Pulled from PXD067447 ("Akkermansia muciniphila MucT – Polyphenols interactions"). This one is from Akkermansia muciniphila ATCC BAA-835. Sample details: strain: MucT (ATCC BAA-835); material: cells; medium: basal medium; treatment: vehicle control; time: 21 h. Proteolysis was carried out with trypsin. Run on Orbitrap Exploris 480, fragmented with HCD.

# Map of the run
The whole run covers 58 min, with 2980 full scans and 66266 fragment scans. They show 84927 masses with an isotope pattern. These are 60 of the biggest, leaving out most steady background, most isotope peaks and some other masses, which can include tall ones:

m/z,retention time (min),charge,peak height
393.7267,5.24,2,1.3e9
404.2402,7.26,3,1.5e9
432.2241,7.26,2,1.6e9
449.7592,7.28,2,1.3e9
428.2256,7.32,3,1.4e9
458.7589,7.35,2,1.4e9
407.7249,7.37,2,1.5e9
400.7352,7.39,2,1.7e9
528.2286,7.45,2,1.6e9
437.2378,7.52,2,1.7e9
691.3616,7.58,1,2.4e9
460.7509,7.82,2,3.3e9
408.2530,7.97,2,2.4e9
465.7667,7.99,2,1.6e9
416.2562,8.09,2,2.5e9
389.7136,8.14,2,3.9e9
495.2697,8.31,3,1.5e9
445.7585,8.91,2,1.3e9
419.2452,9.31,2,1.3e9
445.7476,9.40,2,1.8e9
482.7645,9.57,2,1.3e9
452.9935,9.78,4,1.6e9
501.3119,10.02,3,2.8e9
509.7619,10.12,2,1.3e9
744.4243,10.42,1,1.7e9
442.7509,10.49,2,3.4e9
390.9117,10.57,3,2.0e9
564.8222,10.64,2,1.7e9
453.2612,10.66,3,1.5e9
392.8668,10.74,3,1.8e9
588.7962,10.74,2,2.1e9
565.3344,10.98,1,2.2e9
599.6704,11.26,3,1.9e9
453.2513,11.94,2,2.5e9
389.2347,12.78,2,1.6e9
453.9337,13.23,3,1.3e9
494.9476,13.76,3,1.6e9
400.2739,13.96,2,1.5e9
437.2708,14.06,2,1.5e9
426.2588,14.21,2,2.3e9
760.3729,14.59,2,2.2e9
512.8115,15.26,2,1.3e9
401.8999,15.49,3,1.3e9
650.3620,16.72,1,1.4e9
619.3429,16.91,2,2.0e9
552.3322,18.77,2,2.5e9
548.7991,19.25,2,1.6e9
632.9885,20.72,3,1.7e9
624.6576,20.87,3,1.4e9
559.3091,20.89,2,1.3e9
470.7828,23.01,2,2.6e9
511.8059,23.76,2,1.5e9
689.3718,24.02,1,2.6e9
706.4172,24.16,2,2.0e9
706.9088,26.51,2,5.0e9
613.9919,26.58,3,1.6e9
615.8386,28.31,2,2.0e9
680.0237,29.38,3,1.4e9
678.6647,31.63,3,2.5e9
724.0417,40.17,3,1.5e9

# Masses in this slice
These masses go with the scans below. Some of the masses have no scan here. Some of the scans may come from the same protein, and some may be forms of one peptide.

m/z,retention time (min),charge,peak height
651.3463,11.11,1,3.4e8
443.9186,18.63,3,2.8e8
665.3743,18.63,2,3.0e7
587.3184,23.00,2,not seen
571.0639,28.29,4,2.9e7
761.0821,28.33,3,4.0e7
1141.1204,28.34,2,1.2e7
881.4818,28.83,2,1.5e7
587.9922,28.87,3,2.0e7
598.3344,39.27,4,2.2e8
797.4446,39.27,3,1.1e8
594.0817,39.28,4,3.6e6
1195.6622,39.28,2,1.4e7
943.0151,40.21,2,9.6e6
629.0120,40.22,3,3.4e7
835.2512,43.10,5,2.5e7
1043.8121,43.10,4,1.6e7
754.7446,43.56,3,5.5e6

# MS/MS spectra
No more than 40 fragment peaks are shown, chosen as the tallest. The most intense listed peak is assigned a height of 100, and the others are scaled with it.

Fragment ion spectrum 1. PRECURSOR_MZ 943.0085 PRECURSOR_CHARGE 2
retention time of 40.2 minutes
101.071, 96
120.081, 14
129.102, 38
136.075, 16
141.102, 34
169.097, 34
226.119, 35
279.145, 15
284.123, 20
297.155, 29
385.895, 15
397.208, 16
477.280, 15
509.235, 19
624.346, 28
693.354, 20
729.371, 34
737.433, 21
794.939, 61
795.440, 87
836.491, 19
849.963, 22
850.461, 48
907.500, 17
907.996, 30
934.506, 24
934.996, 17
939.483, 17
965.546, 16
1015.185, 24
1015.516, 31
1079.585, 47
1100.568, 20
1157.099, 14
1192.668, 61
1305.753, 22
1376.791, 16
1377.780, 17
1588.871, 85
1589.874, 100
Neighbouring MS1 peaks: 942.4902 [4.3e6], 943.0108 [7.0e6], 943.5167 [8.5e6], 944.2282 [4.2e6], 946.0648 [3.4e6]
What each peak is:
m/z 477.28: y4
m/z 624.35: y5
m/z 737.43: y6
m/z 836.49: y7
m/z 965.55: y8
m/z 1079.59: y9
m/z 1192.67: y10
m/z 1305.75: y11
m/z 1376.79: y12
m/z 1588.87: y14
m/z 794.94: y14^2+
m/z 907.50: y16^2+
m/z 169.10: b2
m/z 297.16: b3
m/z 509.24: b5
m/z 693.35: b7
m/z 129.10: y1-H2O
m/z 849.96: y15-H2O^2+
m/z 850.46: y15-NH3^2+
m/z 279.15: b3-H2O
m/z 141.10: a2
m/z 934.51: p-NH3^2+
m/z 226.12: int(PQ)
m/z 284.12: int(PDA)
m/z 397.21: int(PDAI)
m/z 101.07: imm. Q
m/z 120.08: imm. F
m/z 795.44: y14^2+ M+1
m/z 908.00: y16^2+ M+1
m/z 1589.87: y14 M+1
Peptide: APQPDAIINEVIFSSRK - 0.90

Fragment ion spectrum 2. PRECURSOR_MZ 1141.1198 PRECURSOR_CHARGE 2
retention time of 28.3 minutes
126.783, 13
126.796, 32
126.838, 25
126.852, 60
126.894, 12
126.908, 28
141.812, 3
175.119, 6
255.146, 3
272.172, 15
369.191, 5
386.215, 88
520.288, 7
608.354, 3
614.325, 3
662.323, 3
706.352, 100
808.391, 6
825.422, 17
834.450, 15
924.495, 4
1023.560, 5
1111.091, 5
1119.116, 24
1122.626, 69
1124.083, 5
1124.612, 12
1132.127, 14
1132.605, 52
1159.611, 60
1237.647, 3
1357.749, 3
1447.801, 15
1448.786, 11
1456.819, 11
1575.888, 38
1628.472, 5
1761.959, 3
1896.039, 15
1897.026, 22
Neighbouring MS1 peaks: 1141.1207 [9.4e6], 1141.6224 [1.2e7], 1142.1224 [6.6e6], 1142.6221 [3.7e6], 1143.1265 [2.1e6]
What each peak is:
m/z 175.12: y1
m/z 272.17: y2
m/z 386.22: y3
m/z 614.33: y5
m/z 825.42: y7
m/z 924.50: y8
m/z 1023.56: y9
m/z 1122.63: y10
m/z 1237.65: y11
m/z 1447.80: y13
m/z 1575.89: y14
m/z 1761.96: y16
m/z 520.29: b4
m/z 706.35: b6
m/z 834.45: b7
m/z 1159.61: b10
m/z 1357.75: b12
m/z 1456.82: b13
m/z 1896.04: b17
m/z 255.15: y2-NH3
m/z 369.19: y3-NH3
m/z 808.39: y7-NH3
m/z 1132.61: p-NH3^2+
m/z 1897.03: b17 M+1
Peptide: TVYRADKPLDVVVPNLDNPR - 0.99

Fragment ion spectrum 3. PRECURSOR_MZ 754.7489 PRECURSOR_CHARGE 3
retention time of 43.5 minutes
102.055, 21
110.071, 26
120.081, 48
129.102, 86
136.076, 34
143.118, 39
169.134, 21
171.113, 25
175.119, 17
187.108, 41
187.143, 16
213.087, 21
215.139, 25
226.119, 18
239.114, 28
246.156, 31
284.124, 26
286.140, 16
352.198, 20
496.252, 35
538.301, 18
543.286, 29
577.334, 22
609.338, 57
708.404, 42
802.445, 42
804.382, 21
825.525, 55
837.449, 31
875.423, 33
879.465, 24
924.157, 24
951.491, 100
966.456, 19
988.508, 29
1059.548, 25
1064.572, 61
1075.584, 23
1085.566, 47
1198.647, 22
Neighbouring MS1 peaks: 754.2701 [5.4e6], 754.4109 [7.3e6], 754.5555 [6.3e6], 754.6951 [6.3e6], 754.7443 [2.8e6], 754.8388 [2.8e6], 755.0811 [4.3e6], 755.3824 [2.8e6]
What each peak is:
m/z 175.12: y1
m/z 496.25: y4
m/z 609.34: y5
m/z 708.40: y6
m/z 837.45: y7
m/z 951.49: y8
m/z 1064.57: y9
m/z 215.14: b2
m/z 577.33: b5
m/z 802.45: b7
m/z 1085.57: b10
m/z 543.29: b10^2+
m/z 1198.65: b11
m/z 187.14: a2
m/z 213.09: int(PD)
m/z 226.12: int(PQ)
m/z 284.12: int(PDA)
m/z 102.06: imm. E
m/z 120.08: imm. F
m/z 136.08: imm. Y
Peptide: LTYKAPQPDAIINEVIFSSR - 0.90

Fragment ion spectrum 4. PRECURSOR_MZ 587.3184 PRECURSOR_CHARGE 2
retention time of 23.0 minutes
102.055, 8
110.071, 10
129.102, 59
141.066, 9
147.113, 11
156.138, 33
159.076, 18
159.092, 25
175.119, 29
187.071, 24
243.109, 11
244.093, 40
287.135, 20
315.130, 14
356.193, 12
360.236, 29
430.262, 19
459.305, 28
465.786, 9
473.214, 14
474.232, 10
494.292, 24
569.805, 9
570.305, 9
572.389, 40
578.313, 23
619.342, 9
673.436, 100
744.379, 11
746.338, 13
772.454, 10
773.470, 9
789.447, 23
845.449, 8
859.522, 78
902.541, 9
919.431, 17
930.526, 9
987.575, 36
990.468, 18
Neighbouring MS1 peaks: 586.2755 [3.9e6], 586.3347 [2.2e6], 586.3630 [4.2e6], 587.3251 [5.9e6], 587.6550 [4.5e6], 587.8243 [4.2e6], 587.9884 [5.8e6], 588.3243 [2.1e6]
What each peak is:
m/z 175.12: y1
m/z 360.24: y3
m/z 459.31: y4
m/z 572.39: y5
m/z 673.44: y6
m/z 859.52: y7
m/z 430.26: y7^2+
m/z 987.58: y9
m/z 494.29: y9^2+
m/z 187.07: b2
m/z 244.09: b3
m/z 315.13: b4
m/z 159.08: a2
m/z 287.14: a4
m/z 578.31: p-H2O^2+
m/z 102.06: imm. E
m/z 159.09: imm. W
Peptide: GEGAWTLVGKR - 0.90

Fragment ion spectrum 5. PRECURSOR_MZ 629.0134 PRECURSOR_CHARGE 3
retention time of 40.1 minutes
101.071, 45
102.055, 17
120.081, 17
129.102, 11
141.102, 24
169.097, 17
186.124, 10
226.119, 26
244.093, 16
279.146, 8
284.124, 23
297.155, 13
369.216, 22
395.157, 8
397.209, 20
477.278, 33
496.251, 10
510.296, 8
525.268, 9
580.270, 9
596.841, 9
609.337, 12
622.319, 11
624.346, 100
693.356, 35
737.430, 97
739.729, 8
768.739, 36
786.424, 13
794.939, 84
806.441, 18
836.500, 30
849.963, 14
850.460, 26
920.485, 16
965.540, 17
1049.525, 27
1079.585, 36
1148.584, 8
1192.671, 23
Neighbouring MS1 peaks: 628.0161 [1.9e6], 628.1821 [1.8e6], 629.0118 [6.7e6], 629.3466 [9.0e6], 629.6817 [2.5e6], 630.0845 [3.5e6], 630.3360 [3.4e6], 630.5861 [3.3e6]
The same neutral mass as scan 1, at another charge and at about the same time. Shared peaks include scan 1's y4, y5, y6, y7, y8, y9, y10 and y14^2+.
What each peak is:
m/z 477.28: y4
m/z 624.35: y5
m/z 737.43: y6
m/z 369.22: y6^2+
m/z 836.50: y7
m/z 965.54: y8
m/z 1079.59: y9
m/z 1192.67: y10
m/z 596.84: y10^2+
m/z 794.94: y14^2+
m/z 169.10: b2
m/z 297.16: b3
m/z 580.27: b6
m/z 693.36: b7
m/z 806.44: b8
m/z 920.49: b9
m/z 1049.53: b10
m/z 1148.58: b11
m/z 129.10: y1-H2O
m/z 786.42: y14-NH3^2+
m/z 849.96: y15-H2O^2+
m/z 850.46: y15-NH3^2+
m/z 279.15: b3-H2O
m/z 141.10: a2
m/z 226.12: int(PQ)
m/z 244.09: int(NE)
m/z 284.12: int(PDA)
m/z 397.21: int(PDAI)
m/z 622.32: int(PQPDAI)
m/z 101.07: imm. Q
m/z 102.06: imm. E
m/z 120.08: imm. F
Peptide: APQPDAIINEVIFSSRK - 0.98

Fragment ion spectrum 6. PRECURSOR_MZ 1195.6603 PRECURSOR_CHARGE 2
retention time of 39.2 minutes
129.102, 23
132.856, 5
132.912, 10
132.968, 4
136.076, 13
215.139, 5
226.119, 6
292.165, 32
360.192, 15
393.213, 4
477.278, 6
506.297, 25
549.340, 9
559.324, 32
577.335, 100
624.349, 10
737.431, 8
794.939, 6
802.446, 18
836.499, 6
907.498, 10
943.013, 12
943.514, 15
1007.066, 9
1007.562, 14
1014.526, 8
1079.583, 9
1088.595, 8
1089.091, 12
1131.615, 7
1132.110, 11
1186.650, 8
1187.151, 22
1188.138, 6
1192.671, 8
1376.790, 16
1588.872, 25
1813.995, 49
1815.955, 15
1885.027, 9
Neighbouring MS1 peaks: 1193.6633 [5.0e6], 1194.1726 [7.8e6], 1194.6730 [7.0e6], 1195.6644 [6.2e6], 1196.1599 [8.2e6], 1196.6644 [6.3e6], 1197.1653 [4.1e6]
Relative to scan 3, the neutral mass is about 128.08 Da heavier. Recurring here: scan 3's b2, b5 and b7. Moved by the same mass: scan 3's y5 to 737.43 (y6 here), y6 to 836.50 (y7 here), y8 to 1079.58 (y9 here), y9 to 1192.67 (y10 here).
What each peak is:
m/z 477.28: y4
m/z 624.35: y5
m/z 737.43: y6
m/z 836.50: y7
m/z 1079.58: y9
m/z 1192.67: y10
m/z 1376.79: y12
m/z 1588.87: y14
m/z 794.94: y14^2+
m/z 1814.00: y16
m/z 907.50: y16^2+
m/z 1885.03: y17
m/z 943.01: y17^2+
m/z 1007.07: y18^2+
m/z 1088.60: y19^2+
m/z 215.14: b2
m/z 506.30: b4
m/z 577.34: b5
m/z 802.45: b7
m/z 1014.53: b9
m/z 129.10: y1-H2O
m/z 360.19: b3-H2O
m/z 559.32: b5-H2O
m/z 549.34: a5
m/z 1186.65: p-H2O^2+
m/z 1187.15: p-NH3^2+
m/z 226.12: int(PQ)
m/z 292.17: int(YK)
m/z 393.21: int(TYK)
m/z 136.08: imm. Y
m/z 943.51: y17^2+ M+1
m/z 1007.56: y18^2+ M+1
m/z 1089.09: y19^2+ M+1
Peptide: LTYKAPQPDAIINEVIFSSRK - 0.99

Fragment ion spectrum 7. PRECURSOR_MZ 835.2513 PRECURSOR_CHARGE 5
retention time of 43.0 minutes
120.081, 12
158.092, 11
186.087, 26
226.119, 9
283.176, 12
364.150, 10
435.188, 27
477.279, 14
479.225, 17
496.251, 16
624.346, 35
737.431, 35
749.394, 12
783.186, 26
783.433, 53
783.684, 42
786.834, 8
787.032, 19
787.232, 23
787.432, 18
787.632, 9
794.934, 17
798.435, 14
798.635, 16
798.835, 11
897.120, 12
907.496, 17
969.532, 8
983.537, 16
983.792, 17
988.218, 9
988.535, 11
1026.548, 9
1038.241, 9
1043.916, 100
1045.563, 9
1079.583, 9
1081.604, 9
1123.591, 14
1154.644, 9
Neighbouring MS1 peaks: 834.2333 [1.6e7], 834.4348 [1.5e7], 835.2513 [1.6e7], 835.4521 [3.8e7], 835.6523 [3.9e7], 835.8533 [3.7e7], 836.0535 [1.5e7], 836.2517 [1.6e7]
Against scan 6, the neutral mass is about 1781.91 Da heavier. Recurring here: that scan's y4, y5, y6, y9, y14^2+ and y16^2+.
What each peak is:
m/z 477.28: y4
m/z 624.35: y5
m/z 737.43: y6
m/z 1079.58: y9
m/z 794.93: y14^2+
m/z 907.50: y16^2+
m/z 1043.92: y29^3+
m/z 1081.60: y30^3+
m/z 786.83: y37^5+
m/z 186.09: b2
m/z 496.25: b6
m/z 479.23: b6-NH3
m/z 158.09: a2
m/z 226.12: int(PQ)
m/z 364.15: int(SEF)
m/z 435.19: int(SEFA)
m/z 120.08: imm. F
m/z 787.03: y37^5+ M+1
m/z 787.23: y37^5+ M+2
m/z 787.43: y37^5+ M+3
Peptide: NAGPGVSEFAIPAGTSAVRLTYKAPQPDAIINEVIFSSRK - 0.90

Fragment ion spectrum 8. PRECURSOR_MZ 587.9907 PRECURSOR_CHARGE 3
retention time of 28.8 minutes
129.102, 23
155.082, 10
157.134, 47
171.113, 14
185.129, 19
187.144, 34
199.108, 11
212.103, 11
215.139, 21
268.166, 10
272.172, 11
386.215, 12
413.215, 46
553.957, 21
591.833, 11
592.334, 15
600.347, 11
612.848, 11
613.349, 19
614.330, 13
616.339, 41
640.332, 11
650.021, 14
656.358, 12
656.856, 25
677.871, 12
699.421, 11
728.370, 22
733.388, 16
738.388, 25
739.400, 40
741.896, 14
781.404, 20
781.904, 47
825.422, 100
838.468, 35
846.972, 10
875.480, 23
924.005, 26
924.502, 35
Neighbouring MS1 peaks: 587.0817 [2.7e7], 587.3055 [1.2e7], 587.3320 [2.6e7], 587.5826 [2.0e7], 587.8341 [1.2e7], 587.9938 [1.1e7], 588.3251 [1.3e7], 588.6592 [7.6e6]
Relative to scan 2, the neutral mass is about 519.27 Da lighter. The peaks in common include scan 2's y2, y3, y5 and y7. Shifted by that mass: scan 2's b10 to 640.33 (b6 here), b12 to 838.47 (b8 here).
What each peak is:
m/z 272.17: y2
m/z 386.22: y3
m/z 614.33: y5
m/z 728.37: y6
m/z 825.42: y7
m/z 413.22: y7^2+
m/z 640.33: b6
m/z 739.40: b7
m/z 838.47: b8
Peptide: ADKPLDVVVPNLDNPR - 0.99

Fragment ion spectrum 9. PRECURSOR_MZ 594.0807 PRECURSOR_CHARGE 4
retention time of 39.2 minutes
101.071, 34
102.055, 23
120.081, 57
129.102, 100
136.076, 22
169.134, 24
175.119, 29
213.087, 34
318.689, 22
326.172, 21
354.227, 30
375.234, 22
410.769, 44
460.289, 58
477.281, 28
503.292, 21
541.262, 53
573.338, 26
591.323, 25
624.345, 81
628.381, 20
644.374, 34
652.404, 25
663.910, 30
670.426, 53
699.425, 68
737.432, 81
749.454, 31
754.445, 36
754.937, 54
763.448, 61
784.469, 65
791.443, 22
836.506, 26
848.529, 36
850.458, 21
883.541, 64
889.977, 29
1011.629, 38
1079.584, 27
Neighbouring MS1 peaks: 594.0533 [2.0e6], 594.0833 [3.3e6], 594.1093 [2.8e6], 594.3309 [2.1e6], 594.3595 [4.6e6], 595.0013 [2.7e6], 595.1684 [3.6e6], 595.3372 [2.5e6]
What each peak is:
m/z 477.28: y4
m/z 624.35: y5
m/z 737.43: y6
m/z 836.51: y7
m/z 1079.58: y9
m/z 850.46: y15^2+
m/z 591.32: b11^2+
m/z 129.10: y1-H2O
m/z 644.37: y11-H2O^2+
m/z 889.98: y16-H2O^2+
m/z 102.06: imm. E
m/z 120.08: imm. F
m/z 136.08: imm. Y
Peptide: LTYKAPQ[-17.0265]PDAIINEVIFSSRK - 0.35

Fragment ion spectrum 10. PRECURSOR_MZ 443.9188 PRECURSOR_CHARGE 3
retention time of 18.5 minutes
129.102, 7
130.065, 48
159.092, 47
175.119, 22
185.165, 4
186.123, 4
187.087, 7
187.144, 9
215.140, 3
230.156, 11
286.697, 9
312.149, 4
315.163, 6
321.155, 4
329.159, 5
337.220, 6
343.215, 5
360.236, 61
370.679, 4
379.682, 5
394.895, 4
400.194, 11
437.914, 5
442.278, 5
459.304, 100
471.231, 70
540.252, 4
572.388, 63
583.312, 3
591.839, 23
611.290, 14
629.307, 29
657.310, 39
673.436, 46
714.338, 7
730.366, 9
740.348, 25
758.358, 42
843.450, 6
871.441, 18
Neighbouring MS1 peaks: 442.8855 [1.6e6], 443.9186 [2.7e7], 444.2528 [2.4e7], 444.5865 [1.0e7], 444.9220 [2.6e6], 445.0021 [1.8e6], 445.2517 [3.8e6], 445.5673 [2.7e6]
Against scan 4, the neutral mass is about 156.11 Da heavier. Shared peaks include that scan's y1, y3, y4, y5 and y6. Moved by the same mass: scan 4's b4 to 471.23 (b5 here).
What each peak is:
m/z 175.12: y1
m/z 360.24: y3
m/z 459.30: y4
m/z 230.16: y4^2+
m/z 572.39: y5
m/z 286.70: y5^2+
m/z 673.44: y6
m/z 337.22: y6^2+
m/z 400.19: b4
m/z 471.23: b5
m/z 657.31: b6
m/z 329.16: b6^2+
m/z 758.36: b7
m/z 379.68: b7^2+
m/z 871.44: b8
m/z 442.28: y4-NH3
m/z 740.35: b7-H2O
m/z 370.68: b7-H2O^2+
m/z 730.37: a7
m/z 843.45: a8
m/z 437.91: p-H2O^3+
m/z 186.12: int(GK)
m/z 187.14: int(TL-CO)
m/z 215.14: int(TL)
m/z 159.09: imm. W
Peptide: RGEGAWTLVGKR - 0.99

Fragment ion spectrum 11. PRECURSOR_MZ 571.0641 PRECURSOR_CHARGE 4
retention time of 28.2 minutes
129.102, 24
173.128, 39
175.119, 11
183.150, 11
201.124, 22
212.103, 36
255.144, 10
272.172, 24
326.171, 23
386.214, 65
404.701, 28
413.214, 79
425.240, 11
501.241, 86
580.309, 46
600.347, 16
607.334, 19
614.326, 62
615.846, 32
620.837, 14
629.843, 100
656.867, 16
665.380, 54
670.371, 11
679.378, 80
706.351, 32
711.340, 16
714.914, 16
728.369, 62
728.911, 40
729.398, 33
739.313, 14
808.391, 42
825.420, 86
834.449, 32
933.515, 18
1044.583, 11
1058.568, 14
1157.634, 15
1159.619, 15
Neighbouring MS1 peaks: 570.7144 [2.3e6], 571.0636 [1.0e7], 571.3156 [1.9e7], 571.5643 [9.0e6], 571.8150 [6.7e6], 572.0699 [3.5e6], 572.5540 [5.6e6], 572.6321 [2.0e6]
Same neutral mass as scan 2, at another charge and at about the same time. The peaks in common include that scan's b6, b7, b10, y1, y2, y3, y5 and y7.
What each peak is:
m/z 175.12: y1
m/z 272.17: y2
m/z 386.21: y3
m/z 501.24: y4
m/z 614.33: y5
m/z 728.37: y6
m/z 825.42: y7
m/z 413.21: y7^2+
m/z 201.12: b2
m/z 706.35: b6
m/z 834.45: b7
m/z 1044.58: b9
m/z 1159.62: b10
m/z 580.31: b10^2+
m/z 629.84: b11^2+
m/z 679.38: b12^2+
m/z 728.91: b13^2+
m/z 255.14: y2-NH3
m/z 711.34: y6-NH3
m/z 808.39: y7-NH3
m/z 404.70: y7-NH3^2+
m/z 620.84: b11-H2O^2+
m/z 670.37: b12-H2O^2+
m/z 173.13: a2
m/z 212.10: int(PN)
m/z 326.17: int(PLD)
m/z 425.24: int(PLDV)
Peptide: TVYRADKPLDVVVPNLDNPR - 0.99

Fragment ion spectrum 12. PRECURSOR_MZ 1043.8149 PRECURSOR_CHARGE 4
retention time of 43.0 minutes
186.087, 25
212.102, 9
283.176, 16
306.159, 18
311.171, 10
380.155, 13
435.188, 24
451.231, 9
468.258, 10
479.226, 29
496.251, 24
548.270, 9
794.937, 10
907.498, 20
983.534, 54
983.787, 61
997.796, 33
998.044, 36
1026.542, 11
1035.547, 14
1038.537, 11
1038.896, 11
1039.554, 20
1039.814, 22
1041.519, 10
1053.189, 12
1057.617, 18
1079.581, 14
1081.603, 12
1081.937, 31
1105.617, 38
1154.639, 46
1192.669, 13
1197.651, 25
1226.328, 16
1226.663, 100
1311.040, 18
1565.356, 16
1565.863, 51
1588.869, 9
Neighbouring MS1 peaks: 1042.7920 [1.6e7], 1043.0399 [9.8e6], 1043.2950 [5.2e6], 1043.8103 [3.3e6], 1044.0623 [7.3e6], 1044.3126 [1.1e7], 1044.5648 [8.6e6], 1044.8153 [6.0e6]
Same neutral mass as scan 7, in a different charge state and at about the same time. The peaks in common include scan 7's b2, b6, y9, y14^2+, y16^2+ and y30^3+.
What each peak is:
m/z 1079.58: y9
m/z 1192.67: y10
m/z 1588.87: y14
m/z 794.94: y14^2+
m/z 907.50: y16^2+
m/z 1565.36: y29^2+
m/z 1081.60: y30^3+
m/z 1226.33: y34^3+
m/z 186.09: b2
m/z 496.25: b6
m/z 380.16: b5-NH3
m/z 479.23: b6-NH3
m/z 468.26: a6
m/z 1039.55: p-NH3^4+
m/z 212.10: int(GPG)
m/z 311.17: int(GPGV)
m/z 435.19: int(SEFA)
m/z 1039.81: p-NH3^4+ M+1
m/z 1081.94: y30^3+ M+1
m/z 1565.86: y29^2+ M+1
Peptide: NAGPGVSEFAIPAGTSAVRLTYKAPQPDAIINEVIFSSRK - 0.60

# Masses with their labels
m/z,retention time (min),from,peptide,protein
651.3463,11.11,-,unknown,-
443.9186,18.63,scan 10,RGEGAWTLVGKR,Hyalurononglucosaminidase (B2ULA9)
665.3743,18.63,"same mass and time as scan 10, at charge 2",RGEGAWTLVGKR,Hyalurononglucosaminidase (B2ULA9)
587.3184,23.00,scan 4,GEGAWTLVGKR,Hyalurononglucosaminidase (B2ULA9)
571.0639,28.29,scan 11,TVYRADKPLDVVVPNLDNPR,Hyalurononglucosaminidase (B2ULA9)
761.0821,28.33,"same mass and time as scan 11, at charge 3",TVYRADKPLDVVVPNLDNPR,Hyalurononglucosaminidase (B2ULA9)
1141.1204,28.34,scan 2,TVYRADKPLDVVVPNLDNPR,Hyalurononglucosaminidase (B2ULA9)
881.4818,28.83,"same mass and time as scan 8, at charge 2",ADKPLDVVVPNLDNPR,Hyalurononglucosaminidase (B2ULA9)
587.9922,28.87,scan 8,ADKPLDVVVPNLDNPR,Hyalurononglucosaminidase (B2ULA9)
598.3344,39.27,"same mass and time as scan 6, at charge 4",LTYKAPQPDAIINEVIFSSRK,Hyalurononglucosaminidase (B2ULA9)
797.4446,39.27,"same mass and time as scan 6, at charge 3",LTYKAPQPDAIINEVIFSSRK,Hyalurononglucosaminidase (B2ULA9)
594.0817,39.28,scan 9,LTYKAPQ[-17.0265]PDAIINEVIFSSRK (only a guess),"Hyalurononglucosaminidase (B2ULA9), if the peptide is right"
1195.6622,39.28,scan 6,LTYKAPQPDAIINEVIFSSRK,Hyalurononglucosaminidase (B2ULA9)
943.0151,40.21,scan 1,APQPDAIINEVIFSSRK,Hyalurononglucosaminidase (B2ULA9)
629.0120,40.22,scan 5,APQPDAIINEVIFSSRK,Hyalurononglucosaminidase (B2ULA9)
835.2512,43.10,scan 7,NAGPGVSEFAIPAGTSAVRLTYKAPQPDAIINEVIFSSRK,Hyalurononglucosaminidase (B2ULA9)
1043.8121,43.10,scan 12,NAGPGVSEFAIPAGTSAVRLTYKAPQPDAIINEVIFSSRK (uncertain),"Hyalurononglucosaminidase (B2ULA9), if the peptide is right"
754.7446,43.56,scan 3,LTYKAPQPDAIINEVIFSSR,Hyalurononglucosaminidase (B2ULA9)

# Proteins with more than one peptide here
- Scans 1, 2, 3, 4, 5, 6, 7, 8, 10 and 11: 8 peptides of Hyalurononglucosaminidase (Amuc_0052, B2ULA9). These scans cover residues 865-884 and 902-953 of its 953 residues. Scans 9 and 12 may belong here too.